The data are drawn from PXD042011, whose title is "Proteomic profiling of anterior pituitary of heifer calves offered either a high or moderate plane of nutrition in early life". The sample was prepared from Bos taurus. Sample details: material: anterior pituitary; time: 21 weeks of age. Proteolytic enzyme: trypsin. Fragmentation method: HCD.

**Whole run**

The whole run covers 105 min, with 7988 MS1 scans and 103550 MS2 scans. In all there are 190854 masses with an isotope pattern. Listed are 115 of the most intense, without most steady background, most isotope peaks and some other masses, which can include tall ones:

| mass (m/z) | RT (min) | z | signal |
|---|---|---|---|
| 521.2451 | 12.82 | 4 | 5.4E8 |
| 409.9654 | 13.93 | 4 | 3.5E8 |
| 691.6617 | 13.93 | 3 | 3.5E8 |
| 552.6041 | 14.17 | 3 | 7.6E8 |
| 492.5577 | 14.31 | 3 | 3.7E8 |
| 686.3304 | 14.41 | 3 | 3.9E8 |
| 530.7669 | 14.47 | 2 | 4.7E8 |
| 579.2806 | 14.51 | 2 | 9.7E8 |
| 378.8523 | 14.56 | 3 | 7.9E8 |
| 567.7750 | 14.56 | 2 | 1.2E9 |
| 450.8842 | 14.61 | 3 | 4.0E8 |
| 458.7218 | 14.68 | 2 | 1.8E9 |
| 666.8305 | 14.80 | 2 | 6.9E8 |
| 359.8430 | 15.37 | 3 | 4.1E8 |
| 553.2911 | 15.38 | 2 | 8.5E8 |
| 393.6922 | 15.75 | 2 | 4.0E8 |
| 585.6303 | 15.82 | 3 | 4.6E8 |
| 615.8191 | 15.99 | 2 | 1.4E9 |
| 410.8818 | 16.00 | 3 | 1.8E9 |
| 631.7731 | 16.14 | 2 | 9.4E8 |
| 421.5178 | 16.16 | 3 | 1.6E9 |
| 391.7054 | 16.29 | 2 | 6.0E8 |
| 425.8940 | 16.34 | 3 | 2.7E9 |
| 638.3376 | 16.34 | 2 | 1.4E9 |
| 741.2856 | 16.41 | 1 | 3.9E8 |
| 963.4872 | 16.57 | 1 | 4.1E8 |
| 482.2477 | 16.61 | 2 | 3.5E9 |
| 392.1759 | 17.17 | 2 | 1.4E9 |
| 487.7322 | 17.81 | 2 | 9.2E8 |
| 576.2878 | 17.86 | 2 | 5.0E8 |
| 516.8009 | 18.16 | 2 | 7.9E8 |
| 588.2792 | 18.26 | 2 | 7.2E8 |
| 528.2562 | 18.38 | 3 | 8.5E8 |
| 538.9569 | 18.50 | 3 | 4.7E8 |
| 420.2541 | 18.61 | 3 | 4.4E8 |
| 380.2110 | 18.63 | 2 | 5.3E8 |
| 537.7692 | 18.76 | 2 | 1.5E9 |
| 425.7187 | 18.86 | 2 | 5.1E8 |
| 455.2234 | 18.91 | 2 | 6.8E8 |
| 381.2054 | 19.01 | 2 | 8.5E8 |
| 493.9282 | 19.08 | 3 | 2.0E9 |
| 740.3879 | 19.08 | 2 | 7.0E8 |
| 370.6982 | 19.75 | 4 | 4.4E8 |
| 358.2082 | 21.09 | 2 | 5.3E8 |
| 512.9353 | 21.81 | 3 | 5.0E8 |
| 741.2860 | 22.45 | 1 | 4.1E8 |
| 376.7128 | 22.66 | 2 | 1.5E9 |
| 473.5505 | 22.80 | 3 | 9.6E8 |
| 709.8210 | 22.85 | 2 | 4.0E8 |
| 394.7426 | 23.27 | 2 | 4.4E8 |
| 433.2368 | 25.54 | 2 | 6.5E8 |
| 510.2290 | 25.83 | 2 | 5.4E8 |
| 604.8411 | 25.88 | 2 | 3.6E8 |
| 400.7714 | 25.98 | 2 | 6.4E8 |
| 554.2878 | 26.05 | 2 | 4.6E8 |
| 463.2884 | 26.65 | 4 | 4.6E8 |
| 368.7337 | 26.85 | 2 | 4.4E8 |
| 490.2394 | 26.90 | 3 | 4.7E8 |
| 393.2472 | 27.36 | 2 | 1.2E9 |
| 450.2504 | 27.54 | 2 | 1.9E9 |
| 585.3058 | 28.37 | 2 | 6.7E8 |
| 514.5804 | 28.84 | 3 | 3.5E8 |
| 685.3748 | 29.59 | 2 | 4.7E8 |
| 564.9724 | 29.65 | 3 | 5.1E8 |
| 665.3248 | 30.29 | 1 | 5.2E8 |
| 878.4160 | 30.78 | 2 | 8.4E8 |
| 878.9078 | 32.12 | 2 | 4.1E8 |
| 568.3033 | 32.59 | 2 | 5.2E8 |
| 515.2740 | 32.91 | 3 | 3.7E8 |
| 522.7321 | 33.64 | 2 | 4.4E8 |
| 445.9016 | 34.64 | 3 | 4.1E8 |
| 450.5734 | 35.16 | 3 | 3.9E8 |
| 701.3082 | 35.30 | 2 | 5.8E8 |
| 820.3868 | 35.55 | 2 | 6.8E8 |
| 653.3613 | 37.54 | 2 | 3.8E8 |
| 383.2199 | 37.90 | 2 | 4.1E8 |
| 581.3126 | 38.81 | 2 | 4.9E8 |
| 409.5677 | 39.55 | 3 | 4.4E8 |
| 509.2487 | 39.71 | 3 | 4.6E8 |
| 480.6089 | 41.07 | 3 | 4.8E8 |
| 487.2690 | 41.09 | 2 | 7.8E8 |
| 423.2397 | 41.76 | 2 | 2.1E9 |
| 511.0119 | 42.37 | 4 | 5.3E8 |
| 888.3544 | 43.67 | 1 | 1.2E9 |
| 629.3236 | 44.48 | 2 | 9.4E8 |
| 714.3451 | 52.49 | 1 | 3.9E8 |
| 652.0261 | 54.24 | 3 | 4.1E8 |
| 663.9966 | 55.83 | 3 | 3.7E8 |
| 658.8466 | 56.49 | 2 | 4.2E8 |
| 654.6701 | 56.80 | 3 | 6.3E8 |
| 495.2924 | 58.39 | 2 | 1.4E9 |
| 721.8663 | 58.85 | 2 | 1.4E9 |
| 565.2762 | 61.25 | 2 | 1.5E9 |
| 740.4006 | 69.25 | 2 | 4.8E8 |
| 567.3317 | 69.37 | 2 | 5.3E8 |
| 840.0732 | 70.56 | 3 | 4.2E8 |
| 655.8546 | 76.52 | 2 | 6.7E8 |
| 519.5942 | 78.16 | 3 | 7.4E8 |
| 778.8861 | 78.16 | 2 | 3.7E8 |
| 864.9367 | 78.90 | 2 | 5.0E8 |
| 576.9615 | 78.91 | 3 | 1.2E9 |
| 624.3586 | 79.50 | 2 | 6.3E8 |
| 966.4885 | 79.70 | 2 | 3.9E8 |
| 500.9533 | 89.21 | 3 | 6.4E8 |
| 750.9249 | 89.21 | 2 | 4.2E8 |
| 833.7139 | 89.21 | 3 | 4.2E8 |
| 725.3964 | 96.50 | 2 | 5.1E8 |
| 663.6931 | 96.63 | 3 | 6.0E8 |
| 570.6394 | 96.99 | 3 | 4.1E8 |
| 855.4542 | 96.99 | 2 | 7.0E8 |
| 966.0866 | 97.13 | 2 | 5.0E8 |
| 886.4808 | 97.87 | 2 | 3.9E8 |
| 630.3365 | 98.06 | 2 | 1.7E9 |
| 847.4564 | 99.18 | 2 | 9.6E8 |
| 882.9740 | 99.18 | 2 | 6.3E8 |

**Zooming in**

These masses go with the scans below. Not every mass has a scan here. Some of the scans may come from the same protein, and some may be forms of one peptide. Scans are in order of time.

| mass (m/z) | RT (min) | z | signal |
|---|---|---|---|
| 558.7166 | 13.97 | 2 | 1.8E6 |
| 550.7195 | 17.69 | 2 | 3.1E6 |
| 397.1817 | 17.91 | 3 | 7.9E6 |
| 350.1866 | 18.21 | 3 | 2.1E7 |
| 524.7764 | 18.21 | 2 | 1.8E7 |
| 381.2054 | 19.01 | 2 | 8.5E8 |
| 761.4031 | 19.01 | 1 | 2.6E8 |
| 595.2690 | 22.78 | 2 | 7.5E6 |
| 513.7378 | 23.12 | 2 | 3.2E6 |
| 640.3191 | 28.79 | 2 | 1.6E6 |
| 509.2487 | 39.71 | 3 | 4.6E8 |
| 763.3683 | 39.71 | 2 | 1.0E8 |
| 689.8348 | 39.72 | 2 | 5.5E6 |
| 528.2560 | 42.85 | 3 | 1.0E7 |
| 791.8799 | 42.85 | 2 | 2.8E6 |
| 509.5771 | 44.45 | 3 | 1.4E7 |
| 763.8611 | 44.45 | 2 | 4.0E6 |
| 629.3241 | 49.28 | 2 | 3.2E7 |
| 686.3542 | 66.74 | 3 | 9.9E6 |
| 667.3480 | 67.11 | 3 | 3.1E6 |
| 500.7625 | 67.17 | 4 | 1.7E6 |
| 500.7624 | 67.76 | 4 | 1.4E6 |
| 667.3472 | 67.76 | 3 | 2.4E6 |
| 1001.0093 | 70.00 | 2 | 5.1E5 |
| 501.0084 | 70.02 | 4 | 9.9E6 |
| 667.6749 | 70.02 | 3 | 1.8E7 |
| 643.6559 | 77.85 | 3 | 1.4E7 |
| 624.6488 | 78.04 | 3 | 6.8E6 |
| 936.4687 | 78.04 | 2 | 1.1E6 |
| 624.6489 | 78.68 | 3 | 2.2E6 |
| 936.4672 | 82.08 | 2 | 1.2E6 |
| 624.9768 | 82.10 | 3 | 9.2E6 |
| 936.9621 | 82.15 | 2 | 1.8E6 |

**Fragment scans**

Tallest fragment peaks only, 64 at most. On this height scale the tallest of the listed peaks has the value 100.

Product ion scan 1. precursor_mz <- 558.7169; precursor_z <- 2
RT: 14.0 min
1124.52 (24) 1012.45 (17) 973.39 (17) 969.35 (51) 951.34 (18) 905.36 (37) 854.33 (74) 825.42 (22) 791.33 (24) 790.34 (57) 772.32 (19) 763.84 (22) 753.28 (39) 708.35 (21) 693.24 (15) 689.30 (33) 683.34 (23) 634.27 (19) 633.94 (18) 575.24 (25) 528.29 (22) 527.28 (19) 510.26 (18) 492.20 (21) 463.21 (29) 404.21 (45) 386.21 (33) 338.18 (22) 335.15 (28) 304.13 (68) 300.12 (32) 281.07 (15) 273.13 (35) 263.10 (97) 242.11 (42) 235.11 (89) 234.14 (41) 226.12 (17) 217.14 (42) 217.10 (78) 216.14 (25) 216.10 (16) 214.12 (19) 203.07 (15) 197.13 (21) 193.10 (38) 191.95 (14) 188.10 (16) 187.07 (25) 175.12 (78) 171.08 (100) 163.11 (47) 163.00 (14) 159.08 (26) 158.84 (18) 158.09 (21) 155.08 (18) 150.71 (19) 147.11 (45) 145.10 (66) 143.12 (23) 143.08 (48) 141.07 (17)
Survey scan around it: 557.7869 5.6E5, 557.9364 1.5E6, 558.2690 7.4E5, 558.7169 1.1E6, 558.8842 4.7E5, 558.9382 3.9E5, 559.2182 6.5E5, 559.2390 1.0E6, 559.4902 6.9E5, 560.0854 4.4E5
Assignment: FDTNM[+15.9949]RSDD (confidence 99%)
Fragment assignments:
- a2, 235.11
- b2, 263.10
- y4, 492.20
- y5-CH4SO, 575.24
- y6, 753.28
- y7-CH4SO, 790.34
- y7, 854.33
- y8-CH4SO, 905.36
- y8-H2O, 951.34
- y8, 969.35

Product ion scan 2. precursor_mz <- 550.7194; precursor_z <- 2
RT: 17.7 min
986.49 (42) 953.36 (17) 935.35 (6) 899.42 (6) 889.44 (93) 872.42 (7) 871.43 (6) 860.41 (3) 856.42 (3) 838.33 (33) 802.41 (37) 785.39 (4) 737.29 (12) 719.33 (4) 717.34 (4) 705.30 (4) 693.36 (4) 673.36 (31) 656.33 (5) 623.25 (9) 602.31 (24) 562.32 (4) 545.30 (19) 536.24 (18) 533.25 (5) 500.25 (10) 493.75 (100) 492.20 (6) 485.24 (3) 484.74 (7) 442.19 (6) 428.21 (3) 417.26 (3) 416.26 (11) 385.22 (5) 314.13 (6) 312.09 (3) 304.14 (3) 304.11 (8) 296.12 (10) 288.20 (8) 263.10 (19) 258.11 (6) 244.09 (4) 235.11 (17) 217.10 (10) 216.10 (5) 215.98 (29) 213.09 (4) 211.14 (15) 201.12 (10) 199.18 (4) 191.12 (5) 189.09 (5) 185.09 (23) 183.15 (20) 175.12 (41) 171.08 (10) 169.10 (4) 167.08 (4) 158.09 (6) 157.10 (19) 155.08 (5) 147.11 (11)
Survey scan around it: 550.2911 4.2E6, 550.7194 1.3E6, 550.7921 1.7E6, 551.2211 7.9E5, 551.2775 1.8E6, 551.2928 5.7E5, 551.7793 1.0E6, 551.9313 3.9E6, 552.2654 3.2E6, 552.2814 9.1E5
Compared with scan 1, the neutral mass is about 16.00 Da lighter. Shared peaks include scan 1's b2 and y4. Shifted by that mass: scan 1's y6 to 737.29, y7 to 838.33, y8 to 953.36.
Assignment: FDTNMRSDD (confidence 90%)
Fragment assignments:
- a2, 235.11
- b2, 263.10
- y4, 492.20
- y5, 623.25
- y6, 737.29
- y7, 838.33
- y8-H2O, 935.35
- y8, 953.36
Apparently also in the isolation window: IPSEQEQLR, 2+, precursor 550.29. Ions: y1 175.12, b2 211.14, y2 288.20, y3 416.26, y4 545.30, y5 673.36, y6 802.41, y7 889.44, y8 986.49

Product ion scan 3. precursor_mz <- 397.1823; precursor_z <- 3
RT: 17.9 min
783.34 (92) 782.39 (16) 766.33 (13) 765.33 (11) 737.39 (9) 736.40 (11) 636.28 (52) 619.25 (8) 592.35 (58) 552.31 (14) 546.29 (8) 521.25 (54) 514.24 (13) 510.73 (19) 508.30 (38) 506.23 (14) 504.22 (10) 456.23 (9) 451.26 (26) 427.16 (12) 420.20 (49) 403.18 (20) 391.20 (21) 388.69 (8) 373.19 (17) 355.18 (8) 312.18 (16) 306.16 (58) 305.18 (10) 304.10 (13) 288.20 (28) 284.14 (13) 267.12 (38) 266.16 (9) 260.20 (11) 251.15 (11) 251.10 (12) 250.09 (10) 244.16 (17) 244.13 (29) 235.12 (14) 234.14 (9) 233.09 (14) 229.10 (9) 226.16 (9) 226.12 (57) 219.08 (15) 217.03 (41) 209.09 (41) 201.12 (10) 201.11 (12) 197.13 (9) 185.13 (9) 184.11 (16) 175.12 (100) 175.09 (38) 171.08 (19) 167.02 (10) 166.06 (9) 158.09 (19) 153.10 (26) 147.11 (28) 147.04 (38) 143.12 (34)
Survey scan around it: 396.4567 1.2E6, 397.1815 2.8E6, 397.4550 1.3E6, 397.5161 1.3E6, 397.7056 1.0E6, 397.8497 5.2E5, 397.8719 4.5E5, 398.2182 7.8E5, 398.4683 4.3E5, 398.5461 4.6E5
Assignment: YDKFDTNMR (confidence 99%)
Fragment assignments:
- y1-NH3, 158.09
- y1, 175.12
- a2, 251.10
- y2, 306.16
- int. DKF, 391.20
- y3-NH3, 403.18
- y3, 420.20
- y7^2+, 456.23
- y4-NH3, 504.22
- int. DKFD, 506.23
- y4, 521.25
- y5-NH3, 619.25
- y5, 636.28
- y6-H2O, 765.33
- y6-NH3, 766.33
- y6, 783.34

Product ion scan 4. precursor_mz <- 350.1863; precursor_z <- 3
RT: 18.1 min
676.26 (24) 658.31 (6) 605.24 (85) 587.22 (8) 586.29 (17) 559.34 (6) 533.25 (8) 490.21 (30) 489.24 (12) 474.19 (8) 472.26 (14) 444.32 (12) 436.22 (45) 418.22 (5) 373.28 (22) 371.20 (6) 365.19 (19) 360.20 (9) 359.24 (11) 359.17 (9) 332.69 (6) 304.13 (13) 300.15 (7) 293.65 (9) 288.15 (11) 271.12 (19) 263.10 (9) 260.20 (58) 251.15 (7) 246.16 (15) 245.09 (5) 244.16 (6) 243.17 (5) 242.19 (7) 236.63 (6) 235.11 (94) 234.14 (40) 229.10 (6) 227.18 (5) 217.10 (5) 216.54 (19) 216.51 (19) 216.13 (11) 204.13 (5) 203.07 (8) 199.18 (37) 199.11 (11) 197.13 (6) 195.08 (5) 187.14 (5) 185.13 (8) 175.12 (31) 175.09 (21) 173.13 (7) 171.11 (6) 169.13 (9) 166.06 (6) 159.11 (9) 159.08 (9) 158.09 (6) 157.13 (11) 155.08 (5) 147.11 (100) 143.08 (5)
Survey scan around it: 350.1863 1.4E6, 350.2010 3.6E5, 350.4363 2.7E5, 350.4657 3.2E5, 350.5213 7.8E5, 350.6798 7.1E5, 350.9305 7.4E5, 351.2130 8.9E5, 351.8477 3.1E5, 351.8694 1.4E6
Assignment: MRSDDALLK (confidence 99%)
Fragment assignments:
- y1, 147.11
- y3^2+, 187.14
- y2-H2O, 242.19
- y2-NH3, 243.17
- y2, 260.20
- b2-NH3, 271.12
- b2, 288.15
- int. DAL, 300.15
- int. RSD, 359.17
- y3, 373.28
- y4, 444.32
- int. RSDD, 474.19
- b4, 490.21
- y5, 559.34
- b5-H2O, 587.22
- b5, 605.24
- b6, 676.26

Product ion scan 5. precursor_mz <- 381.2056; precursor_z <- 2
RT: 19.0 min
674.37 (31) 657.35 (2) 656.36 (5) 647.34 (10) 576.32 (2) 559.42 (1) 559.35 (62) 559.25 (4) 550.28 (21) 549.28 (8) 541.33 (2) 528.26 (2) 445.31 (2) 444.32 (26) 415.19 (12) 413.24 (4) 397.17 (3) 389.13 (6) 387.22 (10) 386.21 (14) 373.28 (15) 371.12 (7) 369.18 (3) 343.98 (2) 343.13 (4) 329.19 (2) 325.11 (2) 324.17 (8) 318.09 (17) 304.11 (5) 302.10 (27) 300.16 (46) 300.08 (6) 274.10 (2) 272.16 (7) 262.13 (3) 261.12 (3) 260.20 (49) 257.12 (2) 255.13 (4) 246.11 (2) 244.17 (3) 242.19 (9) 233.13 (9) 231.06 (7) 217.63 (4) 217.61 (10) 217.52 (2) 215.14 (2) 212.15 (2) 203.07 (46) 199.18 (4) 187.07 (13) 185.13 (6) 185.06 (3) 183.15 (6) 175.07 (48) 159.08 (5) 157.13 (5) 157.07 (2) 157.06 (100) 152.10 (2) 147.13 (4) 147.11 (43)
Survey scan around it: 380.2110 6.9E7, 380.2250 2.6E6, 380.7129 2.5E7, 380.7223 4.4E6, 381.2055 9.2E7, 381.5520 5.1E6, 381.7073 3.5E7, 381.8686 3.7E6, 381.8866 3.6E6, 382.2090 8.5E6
Compared with scan 4, this peptide measures about 287.14 Da lighter. Recurring here: that scan's y1, y2, y3, y4 and y5. Moved by the same mass: that scan's b4 to 203.07 (b2 here), b5 to 318.09 (b3 here), b6 to 389.13 (b4 here).
Assignment: SDDALLK (confidence 99%)
Fragment assignments:
- y1, 147.11
- int. AL-CO, 157.13
- int. DA-CO, 159.08
- a2, 175.07
- b2-H2O, 185.06
- int. AL, 185.13
- int. DA, 187.07
- b2, 203.07
- int. DD, 231.06
- y2-H2O, 242.19
- y2, 260.20
- b3-H2O, 300.08
- int. DAL, 300.16
- int. DDA, 302.10
- b3, 318.09
- b4-H2O, 371.12
- y3, 373.28
- b4, 389.13
- int. DALL, 413.24
- int. DDAL, 415.19
- y4, 444.32
- y5-H2O, 541.33
- y5, 559.35
- y6-H2O, 656.36
- y6-NH3, 657.35
- y6, 674.37

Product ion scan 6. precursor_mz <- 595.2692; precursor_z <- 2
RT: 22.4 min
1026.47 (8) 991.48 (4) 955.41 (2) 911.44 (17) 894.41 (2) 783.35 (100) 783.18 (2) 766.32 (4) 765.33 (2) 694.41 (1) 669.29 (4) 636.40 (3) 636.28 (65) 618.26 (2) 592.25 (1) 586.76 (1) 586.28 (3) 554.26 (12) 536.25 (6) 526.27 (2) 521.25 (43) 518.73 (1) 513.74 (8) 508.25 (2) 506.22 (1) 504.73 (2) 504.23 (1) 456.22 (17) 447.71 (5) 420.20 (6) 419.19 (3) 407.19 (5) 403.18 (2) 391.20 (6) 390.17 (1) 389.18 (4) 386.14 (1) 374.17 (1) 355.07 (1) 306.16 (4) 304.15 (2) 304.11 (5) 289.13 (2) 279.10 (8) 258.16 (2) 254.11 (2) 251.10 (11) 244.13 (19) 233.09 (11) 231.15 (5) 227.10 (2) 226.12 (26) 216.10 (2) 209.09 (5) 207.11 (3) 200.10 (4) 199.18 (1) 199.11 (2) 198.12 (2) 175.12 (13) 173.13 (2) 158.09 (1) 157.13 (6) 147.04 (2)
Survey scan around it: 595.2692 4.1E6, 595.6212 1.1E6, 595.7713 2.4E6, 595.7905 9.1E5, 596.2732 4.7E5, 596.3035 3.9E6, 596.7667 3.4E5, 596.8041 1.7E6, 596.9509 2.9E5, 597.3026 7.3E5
Same neutral mass as scan 3, in a different charge state, but 5 min later. The peaks in common include scan 3's y1, y2, y3, y4, y5, y6 and y7^2+.
Assignment: YDKFDTNMR (confidence 99%)
Fragment assignments:
- y1-NH3, 158.09
- y1, 175.12
- int. TN, 216.10
- int. DK, 244.13
- a2, 251.10
- b2, 279.10
- y2-NH3, 289.13
- y2, 306.16
- b3-H2O, 389.18
- b3-NH3, 390.17
- int. DKF, 391.20
- y3-NH3, 403.18
- b3, 407.19
- y3, 420.20
- y7-NH3^2+, 447.71
- y7^2+, 456.22
- y4-NH3, 504.23
- y8-H2O^2+, 504.73
- y8^2+, 513.74
- y4, 521.25
- a4, 526.27
- b4-H2O, 536.25
- b4, 554.26
- p-NH3^2+, 586.76
- y5-H2O, 618.26
- y5, 636.28
- b5, 669.29
- y6-H2O, 765.33
- y6-NH3, 766.32
- y6, 783.35
- y7-NH3, 894.41
- y7, 911.44
- y8, 1026.47

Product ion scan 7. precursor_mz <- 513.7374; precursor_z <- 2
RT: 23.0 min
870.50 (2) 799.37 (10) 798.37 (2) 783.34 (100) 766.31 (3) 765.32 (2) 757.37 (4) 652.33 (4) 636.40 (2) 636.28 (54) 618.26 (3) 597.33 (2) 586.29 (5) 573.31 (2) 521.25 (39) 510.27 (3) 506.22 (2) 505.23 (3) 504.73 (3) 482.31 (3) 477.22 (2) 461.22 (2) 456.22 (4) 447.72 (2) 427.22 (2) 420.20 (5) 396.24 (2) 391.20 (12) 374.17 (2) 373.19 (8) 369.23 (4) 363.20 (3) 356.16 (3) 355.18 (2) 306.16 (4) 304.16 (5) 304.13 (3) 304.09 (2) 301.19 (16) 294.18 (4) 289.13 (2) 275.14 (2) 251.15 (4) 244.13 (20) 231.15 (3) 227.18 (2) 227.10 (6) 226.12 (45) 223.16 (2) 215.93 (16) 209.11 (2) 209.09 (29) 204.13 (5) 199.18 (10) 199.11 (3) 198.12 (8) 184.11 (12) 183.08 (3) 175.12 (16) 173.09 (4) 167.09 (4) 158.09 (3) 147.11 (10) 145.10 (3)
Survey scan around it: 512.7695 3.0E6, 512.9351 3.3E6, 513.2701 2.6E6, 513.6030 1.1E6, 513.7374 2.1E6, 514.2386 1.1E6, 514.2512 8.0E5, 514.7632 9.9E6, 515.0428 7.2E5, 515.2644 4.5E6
Relative to scan 6, the neutral mass is about 163.06 Da lighter. Shared peaks include scan 6's y1, y2, y3, y4, y5, y6 and y7^2+. Shifted by that mass: that scan's b3 to 244.13 (b2 here), b4 to 391.20 (b3 here), b5 to 506.22 (b4 here).
Assignment: DKFDTNMR (confidence 99%)
Fragment assignments:
- y1-NH3, 158.09
- y1, 175.12
- b2-H2O, 226.12
- b2-NH3, 227.10
- b2, 244.13
- y2-NH3, 289.13
- y2, 306.16
- a3, 363.20
- b3-H2O, 373.19
- b3-NH3, 374.17
- b3, 391.20
- y3, 420.20
- y7^2+, 456.22
- p-H2O^2+, 504.73
- p-H2O^2+ iso1, 505.23
- b4, 506.22
- y4, 521.25
- y5-H2O, 618.26
- y5, 636.28
- y6, 783.34

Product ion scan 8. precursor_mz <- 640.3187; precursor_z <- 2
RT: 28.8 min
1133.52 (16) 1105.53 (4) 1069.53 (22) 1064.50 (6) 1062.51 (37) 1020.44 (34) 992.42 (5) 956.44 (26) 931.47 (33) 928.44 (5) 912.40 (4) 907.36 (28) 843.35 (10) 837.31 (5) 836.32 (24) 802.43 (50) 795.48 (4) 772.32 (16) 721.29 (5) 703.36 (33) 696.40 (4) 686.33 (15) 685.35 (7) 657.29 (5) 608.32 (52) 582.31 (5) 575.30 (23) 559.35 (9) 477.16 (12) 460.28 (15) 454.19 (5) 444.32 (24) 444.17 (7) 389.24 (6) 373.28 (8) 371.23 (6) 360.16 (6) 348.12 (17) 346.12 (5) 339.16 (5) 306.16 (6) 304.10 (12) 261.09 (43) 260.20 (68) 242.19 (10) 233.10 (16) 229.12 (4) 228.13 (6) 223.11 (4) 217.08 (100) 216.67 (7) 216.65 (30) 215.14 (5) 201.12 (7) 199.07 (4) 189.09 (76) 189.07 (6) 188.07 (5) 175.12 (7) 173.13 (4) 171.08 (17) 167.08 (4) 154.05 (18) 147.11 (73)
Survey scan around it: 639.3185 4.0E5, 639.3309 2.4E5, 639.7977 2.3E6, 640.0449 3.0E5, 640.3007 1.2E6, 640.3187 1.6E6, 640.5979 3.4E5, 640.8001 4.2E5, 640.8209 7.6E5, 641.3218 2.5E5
Compared with scan 4, this peptide measures about 231.09 Da heavier. The peaks in common include that scan's y1, y2, y3, y4 and y5. Moved by the same mass: that scan's b4 to 721.29 (b6 here), b5 to 836.32 (b7 here), b6 to 907.36 (b8 here).
Assignment: TNM[+15.9949]RSDDALLK (confidence 99%)
Fragment assignments:
- y1, 147.11
- b2-NH3, 199.07
- y2-H2O, 242.19
- y2, 260.20
- y3, 373.28
- y4, 444.32
- y5, 559.35
- p-CH4SO^2+, 608.32
- b6-CH4SO, 657.29
- b6, 721.29
- b7-CH4SO, 772.32
- b7, 836.32
- b8, 907.36
- b9-CH4SO, 956.44
- b9, 1020.44
- b10-CH4SO, 1069.53
- a10, 1105.53
- b10, 1133.52

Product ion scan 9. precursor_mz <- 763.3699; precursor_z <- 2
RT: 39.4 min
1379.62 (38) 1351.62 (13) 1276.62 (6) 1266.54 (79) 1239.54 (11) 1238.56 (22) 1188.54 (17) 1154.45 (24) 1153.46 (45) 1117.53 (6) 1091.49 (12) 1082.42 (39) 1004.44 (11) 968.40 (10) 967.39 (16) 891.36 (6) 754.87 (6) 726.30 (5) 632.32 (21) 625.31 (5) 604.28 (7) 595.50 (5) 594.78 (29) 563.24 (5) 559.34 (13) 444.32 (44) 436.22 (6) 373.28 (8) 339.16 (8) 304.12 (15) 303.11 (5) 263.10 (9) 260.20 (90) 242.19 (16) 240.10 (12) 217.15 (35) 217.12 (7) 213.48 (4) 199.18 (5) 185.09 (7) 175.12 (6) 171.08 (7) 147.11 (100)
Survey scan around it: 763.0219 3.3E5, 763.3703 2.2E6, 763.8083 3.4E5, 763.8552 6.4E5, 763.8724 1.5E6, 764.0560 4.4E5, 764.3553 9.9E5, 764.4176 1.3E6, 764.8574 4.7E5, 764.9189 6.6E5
Against scan 4, this peptide measures about 477.19 Da heavier. Recurring here: that scan's y1, y2, y3, y4 and y5. Shifted by that mass: scan 4's b4 to 967.39 (b8 here), b5 to 1082.42 (b9 here), b6 to 1153.46 (b10 here).
Assignment: FDTNMRSDDALLK (confidence 99%)
Fragment assignments:
- y1, 147.11
- y2-H2O, 242.19
- y2, 260.20
- b2, 263.10
- y3, 373.28
- y4, 444.32
- y5, 559.34
- y11^2+, 632.32
- b8, 967.39
- b9, 1082.42
- b10, 1153.46
- b11, 1266.54
- b12, 1379.62

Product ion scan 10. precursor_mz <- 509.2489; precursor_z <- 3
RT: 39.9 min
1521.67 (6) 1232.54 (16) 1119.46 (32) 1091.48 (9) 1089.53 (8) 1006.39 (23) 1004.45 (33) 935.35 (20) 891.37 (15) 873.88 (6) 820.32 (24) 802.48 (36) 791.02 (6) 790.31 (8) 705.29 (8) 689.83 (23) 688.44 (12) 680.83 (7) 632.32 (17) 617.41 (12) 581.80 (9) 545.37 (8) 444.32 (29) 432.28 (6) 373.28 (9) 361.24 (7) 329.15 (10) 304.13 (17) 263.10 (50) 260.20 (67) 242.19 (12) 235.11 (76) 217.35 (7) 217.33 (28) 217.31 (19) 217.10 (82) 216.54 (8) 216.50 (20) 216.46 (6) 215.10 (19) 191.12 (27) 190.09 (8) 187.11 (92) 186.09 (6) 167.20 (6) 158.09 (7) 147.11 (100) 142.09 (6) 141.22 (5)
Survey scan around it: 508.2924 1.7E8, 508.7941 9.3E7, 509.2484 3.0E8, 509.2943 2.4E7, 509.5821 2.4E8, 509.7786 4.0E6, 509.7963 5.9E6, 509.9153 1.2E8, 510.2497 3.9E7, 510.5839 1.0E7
Same neutral mass as scan 9, in a different charge state. Shared peaks include scan 9's b2, y1, y2, y3, y4 and y11^2+.
Assignment: FDTNMRSDDALLK (confidence 99%)
Fragment assignments:
- y1, 147.11
- a2, 235.11
- y2-H2O, 242.19
- y2, 260.20
- b2, 263.10
- y3, 373.28
- y4, 444.32
- y10^2+, 581.80
- y11^2+, 632.32
- y12-H2O^2+, 680.83
- y12^2+, 689.83

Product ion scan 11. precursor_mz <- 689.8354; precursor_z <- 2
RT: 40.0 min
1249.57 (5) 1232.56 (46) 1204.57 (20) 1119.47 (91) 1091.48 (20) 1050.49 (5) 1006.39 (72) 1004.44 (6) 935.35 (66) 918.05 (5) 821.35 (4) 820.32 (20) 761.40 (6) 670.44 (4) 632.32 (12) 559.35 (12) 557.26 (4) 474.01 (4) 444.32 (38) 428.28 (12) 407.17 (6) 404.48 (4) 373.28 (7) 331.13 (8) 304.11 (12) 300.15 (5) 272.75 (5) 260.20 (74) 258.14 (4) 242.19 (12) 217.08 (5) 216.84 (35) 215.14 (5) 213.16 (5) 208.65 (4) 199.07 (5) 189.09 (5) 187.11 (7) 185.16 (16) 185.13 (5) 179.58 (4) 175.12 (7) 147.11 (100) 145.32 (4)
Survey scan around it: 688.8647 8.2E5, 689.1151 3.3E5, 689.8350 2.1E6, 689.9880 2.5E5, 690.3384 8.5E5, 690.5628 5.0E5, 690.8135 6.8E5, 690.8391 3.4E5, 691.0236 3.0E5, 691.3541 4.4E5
Relative to scan 10, the neutral mass is about 147.07 Da lighter. The two peak together, so the shorter may have broken off the longer in the ion source. Recurring here: scan 10's y1, y2, y3, y4 and y11^2+.
Assignment: DTNMRSDDALLK (confidence 99%)
Fragment assignments:
- y1, 147.11
- int. AL, 185.13
- a2, 189.09
- b2-H2O, 199.07
- b2, 217.08
- y2-H2O, 242.19
- y2, 260.20
- int. DAL, 300.15
- b3, 331.13
- y3, 373.28
- y4, 444.32
- y5, 559.35
- y11^2+, 632.32
- y7, 761.40
- b7, 820.32
- b8, 935.35
- b9, 1006.39
- a10, 1091.48
- b10, 1119.47
- a11, 1204.57
- b11, 1232.56

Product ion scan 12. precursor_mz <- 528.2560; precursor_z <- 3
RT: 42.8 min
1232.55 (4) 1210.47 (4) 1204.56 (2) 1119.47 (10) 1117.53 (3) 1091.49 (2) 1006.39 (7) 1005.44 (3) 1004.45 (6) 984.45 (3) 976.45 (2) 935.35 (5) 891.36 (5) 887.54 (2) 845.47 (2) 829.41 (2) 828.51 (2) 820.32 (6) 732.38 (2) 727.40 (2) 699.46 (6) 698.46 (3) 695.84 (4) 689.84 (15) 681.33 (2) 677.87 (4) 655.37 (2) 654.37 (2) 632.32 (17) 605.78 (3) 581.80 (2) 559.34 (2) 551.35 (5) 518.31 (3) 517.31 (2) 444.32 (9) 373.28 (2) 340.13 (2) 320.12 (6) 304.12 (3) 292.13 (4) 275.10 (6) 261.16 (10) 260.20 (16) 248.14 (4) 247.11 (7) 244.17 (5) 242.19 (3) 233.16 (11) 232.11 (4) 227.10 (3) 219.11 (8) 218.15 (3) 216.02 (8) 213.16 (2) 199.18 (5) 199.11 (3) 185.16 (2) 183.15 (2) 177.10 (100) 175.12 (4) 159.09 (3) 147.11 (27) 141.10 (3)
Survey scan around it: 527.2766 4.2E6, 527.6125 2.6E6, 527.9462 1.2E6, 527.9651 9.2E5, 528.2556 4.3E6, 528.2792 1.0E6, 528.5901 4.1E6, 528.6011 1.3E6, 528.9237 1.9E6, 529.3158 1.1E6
Compared with scan 9, this peptide measures about 57.02 Da heavier. Recurring here: that scan's y1, y2, y3, y4, y5 and y11^2+. Shifted by that mass: that scan's b2 to 320.12, b10 to 1210.47.
Assignment: [+57.0215]-FDTNMRSDDALLK (confidence 85%)
Fragment assignments:
- y1, 147.11
- a1, 177.10
- y2-H2O, 242.19
- y2, 260.20
- a2, 292.13
- b2, 320.12
- y3, 373.28
- y4, 444.32
- y5, 559.34
- y10^2+, 581.80
- y11^2+, 632.32
- y12^2+, 689.84
- b10, 1210.47

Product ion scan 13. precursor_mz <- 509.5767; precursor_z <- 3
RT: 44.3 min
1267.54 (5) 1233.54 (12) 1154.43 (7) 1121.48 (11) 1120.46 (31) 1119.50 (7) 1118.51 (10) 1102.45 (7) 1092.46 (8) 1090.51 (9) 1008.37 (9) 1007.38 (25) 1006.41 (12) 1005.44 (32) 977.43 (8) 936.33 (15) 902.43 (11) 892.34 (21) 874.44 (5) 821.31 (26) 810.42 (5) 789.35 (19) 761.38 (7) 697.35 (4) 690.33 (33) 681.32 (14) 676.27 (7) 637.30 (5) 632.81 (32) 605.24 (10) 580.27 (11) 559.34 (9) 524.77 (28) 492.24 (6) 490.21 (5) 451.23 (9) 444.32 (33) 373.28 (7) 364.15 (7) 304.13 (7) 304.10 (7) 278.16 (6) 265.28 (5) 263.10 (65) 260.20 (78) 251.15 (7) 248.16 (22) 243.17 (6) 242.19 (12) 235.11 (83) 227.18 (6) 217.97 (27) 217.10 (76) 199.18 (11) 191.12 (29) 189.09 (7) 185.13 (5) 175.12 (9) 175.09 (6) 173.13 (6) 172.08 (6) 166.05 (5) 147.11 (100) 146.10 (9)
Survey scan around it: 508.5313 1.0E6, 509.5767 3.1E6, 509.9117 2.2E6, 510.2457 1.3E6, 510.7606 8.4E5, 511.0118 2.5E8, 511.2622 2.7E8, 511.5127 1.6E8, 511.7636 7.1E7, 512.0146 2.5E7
Relative to scan 9, the neutral mass is about 0.98 Da heavier. Shared peaks include that scan's b2, y1, y2, y3, y4 and y5. Shifted by that mass, divided by the ion's charge: scan 9's b10 to 1154.43, b11 to 1267.54, y11^2+ to 632.81.
Assignment: FDTN[+0.9840]MRSDDALLK (confidence 98%)
Fragment assignments:
- y1, 147.11
- int. AL, 185.13
- int. LL-CO, 199.18
- int. LL, 227.18
- a2, 235.11
- y2-H2O, 242.19
- y2-NH3, 243.17
- y2, 260.20
- b2, 263.10
- b3, 364.15
- y3, 373.28
- y4, 444.32
- int. N[+0.9840]MRS, 490.21
- y9^2+, 524.77
- y5, 559.34
- y11^2+, 632.81
- y12-H2O^2+, 681.32
- y12^2+, 690.33
- b10, 1154.43
- b11, 1267.54

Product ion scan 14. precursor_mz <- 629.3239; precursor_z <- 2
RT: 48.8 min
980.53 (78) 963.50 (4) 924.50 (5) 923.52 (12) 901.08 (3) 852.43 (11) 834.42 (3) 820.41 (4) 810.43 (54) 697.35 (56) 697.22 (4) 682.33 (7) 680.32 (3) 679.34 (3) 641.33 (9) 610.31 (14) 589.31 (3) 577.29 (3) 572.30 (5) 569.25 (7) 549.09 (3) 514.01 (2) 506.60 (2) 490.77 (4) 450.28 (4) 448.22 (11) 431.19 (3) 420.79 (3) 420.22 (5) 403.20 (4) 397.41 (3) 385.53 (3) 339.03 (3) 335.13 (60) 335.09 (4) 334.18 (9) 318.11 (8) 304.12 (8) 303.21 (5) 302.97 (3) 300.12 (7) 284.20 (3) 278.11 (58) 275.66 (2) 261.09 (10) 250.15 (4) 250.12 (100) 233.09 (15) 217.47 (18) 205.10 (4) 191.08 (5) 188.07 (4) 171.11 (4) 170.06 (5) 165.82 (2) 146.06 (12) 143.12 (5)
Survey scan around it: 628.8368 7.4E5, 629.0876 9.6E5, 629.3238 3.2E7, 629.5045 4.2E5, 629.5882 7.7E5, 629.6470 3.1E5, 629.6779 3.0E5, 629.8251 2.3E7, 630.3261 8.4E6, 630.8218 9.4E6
Assignment: NYGLLSC[+57.0215]FRK (confidence 99%)
Fragment assignments:
- int. GL-CO, 143.12
- int. GL, 171.11
- a2, 250.12
- b2-NH3, 261.09
- b2, 278.11
- int. GLL, 284.20
- y2, 303.21
- b3-NH3, 318.11
- int. YGL, 334.18
- b3, 335.13
- a4, 420.22
- b4-NH3, 431.19
- b4, 448.22
- y3, 450.28
- y8^2+, 490.77
- y9^2+, 572.30
- y4, 610.31
- y5-NH3, 680.32
- y5, 697.35
- y6, 810.43
- y7, 923.52
- y8-NH3, 963.50
- y8, 980.53

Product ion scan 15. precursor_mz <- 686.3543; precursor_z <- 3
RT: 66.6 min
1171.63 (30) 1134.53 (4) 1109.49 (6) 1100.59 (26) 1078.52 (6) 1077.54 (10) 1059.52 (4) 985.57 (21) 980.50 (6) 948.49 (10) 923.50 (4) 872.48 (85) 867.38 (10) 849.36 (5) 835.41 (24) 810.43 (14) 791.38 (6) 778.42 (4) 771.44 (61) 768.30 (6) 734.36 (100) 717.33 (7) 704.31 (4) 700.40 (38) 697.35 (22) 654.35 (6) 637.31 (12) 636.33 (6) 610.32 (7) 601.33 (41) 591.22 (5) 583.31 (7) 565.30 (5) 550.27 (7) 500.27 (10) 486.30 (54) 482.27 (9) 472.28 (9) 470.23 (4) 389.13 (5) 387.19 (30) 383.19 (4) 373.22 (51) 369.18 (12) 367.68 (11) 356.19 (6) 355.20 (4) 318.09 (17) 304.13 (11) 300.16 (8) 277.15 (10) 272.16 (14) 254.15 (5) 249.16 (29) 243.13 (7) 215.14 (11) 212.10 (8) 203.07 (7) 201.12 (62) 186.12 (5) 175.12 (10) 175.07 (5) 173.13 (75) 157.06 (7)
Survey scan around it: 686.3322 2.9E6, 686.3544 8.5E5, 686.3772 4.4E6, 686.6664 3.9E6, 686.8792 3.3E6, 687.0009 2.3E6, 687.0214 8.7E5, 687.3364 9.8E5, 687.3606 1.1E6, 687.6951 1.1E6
Assignment: SDDALLK[+57.0215]NYGLLSC[+57.0215]FRK (confidence 35%)
Fragment assignments:
- a2, 175.07
- b2, 203.07
- b3, 318.09
- b4, 389.13
- y4, 610.32
- y5, 697.35
- y12^2+, 778.42
- y6, 810.43
- y7, 923.50
- b9-H2O, 1059.52
- b10, 1134.53

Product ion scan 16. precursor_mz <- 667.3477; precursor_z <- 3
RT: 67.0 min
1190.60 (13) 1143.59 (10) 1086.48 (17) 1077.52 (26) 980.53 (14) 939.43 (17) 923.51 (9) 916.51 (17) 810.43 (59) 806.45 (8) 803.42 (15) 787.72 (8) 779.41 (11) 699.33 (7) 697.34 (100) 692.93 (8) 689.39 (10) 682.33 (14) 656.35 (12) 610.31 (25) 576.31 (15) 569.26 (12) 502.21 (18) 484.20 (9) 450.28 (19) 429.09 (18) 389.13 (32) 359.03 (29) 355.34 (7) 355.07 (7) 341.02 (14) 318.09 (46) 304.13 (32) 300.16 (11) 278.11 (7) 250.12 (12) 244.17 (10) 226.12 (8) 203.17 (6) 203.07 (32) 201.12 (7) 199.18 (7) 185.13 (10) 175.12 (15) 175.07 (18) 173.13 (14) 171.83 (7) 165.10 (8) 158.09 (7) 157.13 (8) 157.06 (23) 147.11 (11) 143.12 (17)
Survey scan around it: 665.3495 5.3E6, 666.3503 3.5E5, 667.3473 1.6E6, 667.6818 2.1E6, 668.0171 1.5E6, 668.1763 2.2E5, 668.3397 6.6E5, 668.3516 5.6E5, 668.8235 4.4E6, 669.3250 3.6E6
Against scan 14, this peptide measures about 742.39 Da heavier. Shared peaks include that scan's y3, y4, y5, y6, y7 and y8. Shifted by that mass: scan 14's b3 to 1077.52 (b10 here), b4 to 1190.60 (b11 here).
Assignment: SDDALLKNYGLLSC[+57.0215]FRK (confidence 99%)
Fragment assignments:
- y1, 147.11
- int. AL-CO, 157.13
- int. LS-CO, 173.13
- a2, 175.07
- int. AL, 185.13
- int. LS, 201.12
- b2, 203.07
- int. NY-CO, 250.12
- int. NY, 278.11
- int. DAL, 300.16
- b3, 318.09
- b4, 389.13
- y3, 450.28
- b5-H2O, 484.20
- b5, 502.21
- y4, 610.31
- y5, 697.34
- y13^2+, 806.45
- y6, 810.43
- y7, 923.51
- y8, 980.53
- b10, 1077.52
- y9, 1143.59
- b11, 1190.60
Apparently also in the isolation window: RPPSAFFLFC[+57.0215]SEYRPK, 3+, precursor 668.01. Ions: y2 244.17, b6 656.35, y6 779.41, b7 803.42, b8 916.51, y7 939.43

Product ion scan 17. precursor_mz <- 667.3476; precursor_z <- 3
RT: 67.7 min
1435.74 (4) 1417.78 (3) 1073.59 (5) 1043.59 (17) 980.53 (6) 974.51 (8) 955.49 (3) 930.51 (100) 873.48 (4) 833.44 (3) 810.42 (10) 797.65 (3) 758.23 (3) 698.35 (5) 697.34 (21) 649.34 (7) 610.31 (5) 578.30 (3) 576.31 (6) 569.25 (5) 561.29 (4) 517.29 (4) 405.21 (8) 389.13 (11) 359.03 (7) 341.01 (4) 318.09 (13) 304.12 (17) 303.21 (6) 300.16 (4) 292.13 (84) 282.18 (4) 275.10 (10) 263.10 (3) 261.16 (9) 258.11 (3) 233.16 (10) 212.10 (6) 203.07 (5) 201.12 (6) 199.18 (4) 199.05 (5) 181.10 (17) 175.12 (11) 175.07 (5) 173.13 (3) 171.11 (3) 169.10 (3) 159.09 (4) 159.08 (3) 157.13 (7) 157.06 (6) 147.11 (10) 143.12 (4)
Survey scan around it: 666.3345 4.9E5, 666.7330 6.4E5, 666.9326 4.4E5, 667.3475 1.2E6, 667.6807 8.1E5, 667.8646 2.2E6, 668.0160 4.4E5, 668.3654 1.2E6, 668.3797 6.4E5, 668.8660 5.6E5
Same precursor as scan 16. Shared peaks include that scan's b2, b3, b4, y1, y4, y5, y6 and y8.
Assignment: SDDALLKNYGLLSC[+57.0215]FRK (confidence 99%)
Fragment assignments:
- y1, 147.11
- a2, 175.07
- b2, 203.07
- y2, 303.21
- b3, 318.09
- b4, 389.13
- y4, 610.31
- y5, 697.34
- y6, 810.42
- y8, 980.53

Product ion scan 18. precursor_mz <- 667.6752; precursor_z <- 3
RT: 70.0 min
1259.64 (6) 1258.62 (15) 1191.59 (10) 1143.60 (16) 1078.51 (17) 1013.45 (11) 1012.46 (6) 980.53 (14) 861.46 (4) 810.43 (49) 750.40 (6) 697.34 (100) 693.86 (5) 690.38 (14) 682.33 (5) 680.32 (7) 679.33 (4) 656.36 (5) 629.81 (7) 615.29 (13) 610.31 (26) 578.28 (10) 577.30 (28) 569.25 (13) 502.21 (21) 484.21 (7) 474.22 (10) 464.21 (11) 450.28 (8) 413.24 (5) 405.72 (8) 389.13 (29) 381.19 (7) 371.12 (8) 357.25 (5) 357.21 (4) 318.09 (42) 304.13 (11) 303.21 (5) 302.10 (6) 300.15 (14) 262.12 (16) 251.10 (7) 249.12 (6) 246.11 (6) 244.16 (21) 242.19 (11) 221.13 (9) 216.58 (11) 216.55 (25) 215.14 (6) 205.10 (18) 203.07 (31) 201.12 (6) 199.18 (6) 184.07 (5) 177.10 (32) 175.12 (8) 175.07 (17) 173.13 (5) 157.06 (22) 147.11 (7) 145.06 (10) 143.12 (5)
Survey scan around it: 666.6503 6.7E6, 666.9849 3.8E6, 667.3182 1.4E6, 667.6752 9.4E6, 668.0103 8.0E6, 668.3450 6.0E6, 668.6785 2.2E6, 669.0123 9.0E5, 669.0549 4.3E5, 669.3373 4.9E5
Compared with scan 16, the neutral mass is about 0.98 Da heavier. The peaks in common include scan 16's b5, y1, y3, y4, y5, y6, y8 and y9. Moved by the same mass: that scan's b10 to 1078.51, b11 to 1191.59.
Assignment: SDDALLKN[+0.9840]YGLLSC[+57.0215]FRK (confidence 99%)
Fragment assignments:
- y1, 147.11
- int. LS-CO, 173.13
- a2, 175.07
- int. LS, 201.12
- b2, 203.07
- int. LK, 242.19
- int. DAL, 300.15
- int. DDA, 302.10
- y2, 303.21
- b3, 318.09
- int. LKN[+0.9840], 357.21
- b4-H2O, 371.12
- b4, 389.13
- y6^2+, 405.72
- int. DALL, 413.24
- y3, 450.28
- int. KN[+0.9840]YG, 464.21
- a5, 474.22
- b5-H2O, 484.21
- b5, 502.21
- y4, 610.31
- b6, 615.29
- y10^2+, 629.81
- y5-H2O, 679.33
- y5-NH3, 680.32
- y11^2+, 693.86
- y5, 697.34
- y12^2+, 750.40
- y6, 810.43
- y8, 980.53
- b10, 1078.51
- y9, 1143.60
- b11, 1191.59
- y10, 1258.62

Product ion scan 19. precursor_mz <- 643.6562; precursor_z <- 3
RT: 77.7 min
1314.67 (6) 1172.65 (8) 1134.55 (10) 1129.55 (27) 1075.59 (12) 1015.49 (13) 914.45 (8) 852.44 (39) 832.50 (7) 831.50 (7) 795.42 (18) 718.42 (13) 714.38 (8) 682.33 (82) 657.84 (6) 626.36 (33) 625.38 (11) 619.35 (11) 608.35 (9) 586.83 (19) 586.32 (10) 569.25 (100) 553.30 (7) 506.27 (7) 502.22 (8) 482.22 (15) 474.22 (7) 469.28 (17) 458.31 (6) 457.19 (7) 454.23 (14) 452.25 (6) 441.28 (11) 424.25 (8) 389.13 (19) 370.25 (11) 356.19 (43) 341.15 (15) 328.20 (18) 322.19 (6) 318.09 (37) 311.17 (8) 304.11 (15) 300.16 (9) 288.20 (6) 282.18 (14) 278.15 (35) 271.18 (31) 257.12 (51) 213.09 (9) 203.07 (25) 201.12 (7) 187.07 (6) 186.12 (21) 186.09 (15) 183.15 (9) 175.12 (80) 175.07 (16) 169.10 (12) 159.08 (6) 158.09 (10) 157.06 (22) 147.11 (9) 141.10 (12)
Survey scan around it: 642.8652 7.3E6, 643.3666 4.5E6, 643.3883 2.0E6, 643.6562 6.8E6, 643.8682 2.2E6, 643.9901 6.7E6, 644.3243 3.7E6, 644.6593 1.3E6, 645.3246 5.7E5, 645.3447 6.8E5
Against scan 17, this peptide measures about 71.07 Da lighter. Shared peaks include that scan's b2, b3 and b4.
Assignment: SDDALLK[+57.0215]NYGLLSC[+57.0215]FR (confidence 90%)
Fragment assignments:
- y1-NH3, 158.09
- int. DA-CO, 159.08
- a2, 175.07
- y1, 175.12
- int. DA, 187.07
- int. LS, 201.12
- b2, 203.07
- int. DAL, 300.16
- b3, 318.09
- y2, 322.19
- b4, 389.13
- a5, 474.22
- y3, 482.22
- b5, 502.22
- y4, 569.25
- y10^2+, 657.84
- y5, 682.33
- y11^2+, 714.38
- y6, 795.42
- y7, 852.44
- b8, 914.45
- y8, 1015.49
- y9, 1129.55
- b10, 1134.55
- y10, 1314.67

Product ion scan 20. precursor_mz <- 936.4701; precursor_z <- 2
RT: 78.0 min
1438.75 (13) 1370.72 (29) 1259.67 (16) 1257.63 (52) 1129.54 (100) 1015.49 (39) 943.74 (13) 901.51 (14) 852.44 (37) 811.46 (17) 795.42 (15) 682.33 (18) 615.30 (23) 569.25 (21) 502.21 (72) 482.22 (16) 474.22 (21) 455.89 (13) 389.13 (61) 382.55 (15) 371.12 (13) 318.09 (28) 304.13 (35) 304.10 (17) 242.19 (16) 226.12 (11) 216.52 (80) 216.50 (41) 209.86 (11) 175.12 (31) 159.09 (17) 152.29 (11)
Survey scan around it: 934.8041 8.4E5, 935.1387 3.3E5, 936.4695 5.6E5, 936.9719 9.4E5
Against scan 19, the neutral mass is about 57.02 Da lighter. Recurring here: scan 19's y1, y3, y4, y5, y6, y7, y8 and y9. Moved by the same mass: that scan's y10 to 1257.63.
Assignment: SDDALLKNYGLLSC[+57.0215]FR (confidence 99%)
Fragment assignments:
- y1, 175.12
- int. LK, 242.19
- b3, 318.09
- b4, 389.13
- y3, 482.22
- b5, 502.21
- y4, 569.25
- b6, 615.30
- y5, 682.33
- y6, 795.42
- y7, 852.44
- y8, 1015.49
- y9, 1129.54
- y10, 1257.63
- y11, 1370.72

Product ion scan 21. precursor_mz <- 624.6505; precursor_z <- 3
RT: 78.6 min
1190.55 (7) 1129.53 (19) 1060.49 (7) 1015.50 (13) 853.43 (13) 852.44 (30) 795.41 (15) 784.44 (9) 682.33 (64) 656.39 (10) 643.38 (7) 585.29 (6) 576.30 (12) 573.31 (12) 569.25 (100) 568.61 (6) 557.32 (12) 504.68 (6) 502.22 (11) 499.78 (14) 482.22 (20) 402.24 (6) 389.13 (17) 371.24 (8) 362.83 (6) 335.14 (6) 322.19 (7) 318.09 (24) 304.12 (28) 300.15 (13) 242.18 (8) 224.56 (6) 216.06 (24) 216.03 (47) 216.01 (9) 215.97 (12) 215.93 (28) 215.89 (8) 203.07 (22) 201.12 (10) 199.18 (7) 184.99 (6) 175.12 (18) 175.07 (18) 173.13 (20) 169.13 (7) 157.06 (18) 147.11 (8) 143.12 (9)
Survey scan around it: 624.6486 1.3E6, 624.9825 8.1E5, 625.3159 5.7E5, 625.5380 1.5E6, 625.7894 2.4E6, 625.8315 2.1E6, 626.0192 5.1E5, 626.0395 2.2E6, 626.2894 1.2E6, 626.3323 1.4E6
The same neutral mass as scan 20, in a different charge state. Recurring here: scan 20's y1, y3, y4, y5, y6, y7, y8 and y9.
Assignment: SDDALLKNYGLLSC[+57.0215]FR (confidence 99%)
Fragment assignments:
- int. LS-CO, 173.13
- a2, 175.07
- y1, 175.12
- int. LS, 201.12
- b2, 203.07
- int. LK, 242.18
- int. DAL, 300.15
- b3, 318.09
- y2, 322.19
- int. NYG, 335.14
- b4, 389.13
- y3, 482.22
- b5, 502.22
- y4, 569.25
- y5, 682.33
- y6, 795.41
- y7, 852.44
- y8, 1015.50
- b10-NH3, 1060.49
- y9, 1129.53

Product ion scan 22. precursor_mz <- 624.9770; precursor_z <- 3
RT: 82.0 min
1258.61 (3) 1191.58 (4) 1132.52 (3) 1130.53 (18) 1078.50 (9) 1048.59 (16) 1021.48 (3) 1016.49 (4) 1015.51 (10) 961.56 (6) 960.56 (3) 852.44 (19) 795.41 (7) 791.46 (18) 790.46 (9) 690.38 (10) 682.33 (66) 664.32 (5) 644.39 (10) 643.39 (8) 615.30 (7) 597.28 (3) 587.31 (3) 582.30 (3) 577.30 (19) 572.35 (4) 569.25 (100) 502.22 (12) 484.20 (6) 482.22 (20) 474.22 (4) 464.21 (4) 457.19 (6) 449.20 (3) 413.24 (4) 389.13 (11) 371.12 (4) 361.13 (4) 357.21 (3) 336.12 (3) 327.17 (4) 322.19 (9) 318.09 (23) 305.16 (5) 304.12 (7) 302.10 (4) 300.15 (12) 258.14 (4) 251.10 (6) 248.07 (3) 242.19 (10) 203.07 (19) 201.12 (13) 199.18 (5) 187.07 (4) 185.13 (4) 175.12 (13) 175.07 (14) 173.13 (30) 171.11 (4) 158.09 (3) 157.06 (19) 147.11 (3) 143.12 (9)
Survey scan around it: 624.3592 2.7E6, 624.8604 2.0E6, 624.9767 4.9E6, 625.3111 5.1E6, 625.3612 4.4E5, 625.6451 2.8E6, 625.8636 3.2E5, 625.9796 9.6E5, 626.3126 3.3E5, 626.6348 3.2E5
Against scan 21, this peptide measures about 0.98 Da heavier. The peaks in common include scan 21's y1, y2, y3, y4, y5, y6, y7 and y8. Shifted by that mass: that scan's y9 to 1130.53.
Assignment: SDDALLKN[+0.9840]YGLLSC[+57.0215]FR (confidence 95%)
Fragment assignments:
- int. GL-CO, 143.12
- y1-NH3, 158.09
- int. GL, 171.11
- int. LS-CO, 173.13
- a2, 175.07
- y1, 175.12
- int. AL, 185.13
- int. DA, 187.07
- int. LS, 201.12
- b2, 203.07
- int. LK, 242.19
- int. SC[+57.0215], 248.07
- int. DAL, 300.15
- int. DDA, 302.10
- y2-NH3, 305.16
- b3, 318.09
- y2, 322.19
- int. N[+0.9840]YG, 336.12
- int. LKN[+0.9840], 357.21
- a4, 361.13
- b4-H2O, 371.12
- b4, 389.13
- int. DALL, 413.24
- int. N[+0.9840]YGL, 449.20
- int. KN[+0.9840]YG, 464.21
- a5, 474.22
- y3, 482.22
- b5-H2O, 484.20
- b5, 502.22
- y4, 569.25
- b6-H2O, 597.28
- b6, 615.30
- y5-H2O, 664.32
- y5, 682.33
- y6, 795.41
- y7, 852.44
- y8, 1015.51
- b9, 1021.48
- b10, 1078.50
- y9, 1130.53
- b11, 1191.58
- y10, 1258.61

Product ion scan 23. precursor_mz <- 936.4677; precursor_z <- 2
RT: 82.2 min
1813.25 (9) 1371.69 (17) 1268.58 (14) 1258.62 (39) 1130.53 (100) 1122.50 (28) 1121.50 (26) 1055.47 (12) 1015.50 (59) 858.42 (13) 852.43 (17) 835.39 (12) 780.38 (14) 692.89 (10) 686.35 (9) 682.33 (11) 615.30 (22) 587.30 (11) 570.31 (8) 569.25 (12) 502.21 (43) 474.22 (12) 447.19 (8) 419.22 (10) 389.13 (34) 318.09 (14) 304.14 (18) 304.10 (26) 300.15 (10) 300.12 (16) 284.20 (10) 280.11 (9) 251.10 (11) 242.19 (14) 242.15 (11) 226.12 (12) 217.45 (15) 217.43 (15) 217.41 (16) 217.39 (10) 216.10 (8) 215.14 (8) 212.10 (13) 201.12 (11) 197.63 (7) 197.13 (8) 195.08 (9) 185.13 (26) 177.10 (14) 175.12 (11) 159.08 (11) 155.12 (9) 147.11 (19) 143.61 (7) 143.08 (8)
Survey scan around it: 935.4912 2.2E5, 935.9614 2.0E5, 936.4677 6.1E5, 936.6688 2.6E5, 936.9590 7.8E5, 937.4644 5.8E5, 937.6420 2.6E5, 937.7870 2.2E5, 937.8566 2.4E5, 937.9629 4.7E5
The same precursor as scan 20, but 4 min later. Shared peaks include that scan's b4, b5, b6, y1, y4, y5, y7 and y8.
Assignment: SDDALLKNYGLLSC[+57.0215]FR (confidence 99%)
Fragment assignments:
- y1, 175.12
- int. GLL, 284.20
- int. DAL, 300.15
- b3, 318.09
- b4, 389.13
- a5, 474.22
- b5, 502.21
- y4, 569.25
- b11-NH3^2+, 587.30
- b6, 615.30
- y5, 682.33
- y7, 852.43
- y8, 1015.50

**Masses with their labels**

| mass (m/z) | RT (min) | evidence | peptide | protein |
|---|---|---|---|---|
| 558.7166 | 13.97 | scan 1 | FDTNM[+15.9949]RSDD | GH1 |
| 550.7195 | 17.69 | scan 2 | FDTNMRSDD | GH1 |
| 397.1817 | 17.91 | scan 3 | YDKFDTNMR | GH1 |
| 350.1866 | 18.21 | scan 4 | MRSDDALLK | GH1 |
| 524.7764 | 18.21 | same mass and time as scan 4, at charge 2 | MRSDDALLK | GH1 |
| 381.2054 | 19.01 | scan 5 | SDDALLK | GH1 (or a close relative) |
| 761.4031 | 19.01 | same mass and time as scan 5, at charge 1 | SDDALLK | GH1 (or a close relative) |
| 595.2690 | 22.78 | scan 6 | YDKFDTNMR | GH1 |
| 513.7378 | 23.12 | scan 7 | DKFDTNMR | GH1 |
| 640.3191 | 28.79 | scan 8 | TNM[+15.9949]RSDDALLK | GH1 |
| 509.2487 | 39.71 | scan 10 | FDTNMRSDDALLK | GH1 |
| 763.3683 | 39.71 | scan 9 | FDTNMRSDDALLK | GH1 |
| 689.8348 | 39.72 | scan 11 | DTNMRSDDALLK | GH1 |
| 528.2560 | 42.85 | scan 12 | [+57.0215]-FDTNMRSDDALLK | GH1 |
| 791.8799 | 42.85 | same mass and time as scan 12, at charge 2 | [+57.0215]-FDTNMRSDDALLK | GH1 |
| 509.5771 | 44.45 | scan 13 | FDTN[+0.9840]MRSDDALLK | GH1 |
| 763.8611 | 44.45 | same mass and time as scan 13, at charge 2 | FDTN[+0.9840]MRSDDALLK | GH1 |
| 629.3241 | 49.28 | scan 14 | NYGLLSC[+57.0215]FRK | GH1 |
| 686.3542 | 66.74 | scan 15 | SDDALLK[+57.0215]NYGLLSC[+57.0215]FRK (only a guess) | GH1, if the peptide is right |
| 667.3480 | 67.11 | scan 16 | SDDALLKNYGLLSC[+57.0215]FRK | GH1 |
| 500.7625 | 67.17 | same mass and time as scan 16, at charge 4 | SDDALLKNYGLLSC[+57.0215]FRK | GH1 |
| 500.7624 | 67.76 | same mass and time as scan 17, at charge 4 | SDDALLKNYGLLSC[+57.0215]FRK | GH1 |
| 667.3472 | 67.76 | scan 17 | SDDALLKNYGLLSC[+57.0215]FRK | GH1 |
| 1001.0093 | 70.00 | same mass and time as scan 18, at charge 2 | SDDALLKN[+0.9840]YGLLSC[+57.0215]FRK | GH1 |
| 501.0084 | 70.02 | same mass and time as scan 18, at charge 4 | SDDALLKN[+0.9840]YGLLSC[+57.0215]FRK | GH1 |
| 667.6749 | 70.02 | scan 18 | SDDALLKN[+0.9840]YGLLSC[+57.0215]FRK | GH1 |
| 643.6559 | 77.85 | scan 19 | SDDALLK[+57.0215]NYGLLSC[+57.0215]FR | GH1 |
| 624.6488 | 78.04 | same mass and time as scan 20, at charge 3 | SDDALLKNYGLLSC[+57.0215]FR | GH1 |
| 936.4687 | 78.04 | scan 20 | SDDALLKNYGLLSC[+57.0215]FR | GH1 |
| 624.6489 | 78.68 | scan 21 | SDDALLKNYGLLSC[+57.0215]FR | GH1 |
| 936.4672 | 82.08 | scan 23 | SDDALLKNYGLLSC[+57.0215]FR | GH1 |
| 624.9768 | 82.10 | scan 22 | SDDALLKN[+0.9840]YGLLSC[+57.0215]FR | GH1 |
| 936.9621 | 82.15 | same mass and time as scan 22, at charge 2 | SDDALLKN[+0.9840]YGLLSC[+57.0215]FR | GH1 |

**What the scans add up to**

- Scans 1, 2, 3, 4, 5, 6, 7, 8, 9, 10, 11, 12, 13, 14, 16, 17, 18, 19, 20, 21, 22 and 23: 11 peptides of Somatotropin (GH1, P01246). These scans cover residues 168-193 of its 217 residues. 1 of the peptides could also come from a close relative. Scan 15 may belong here too.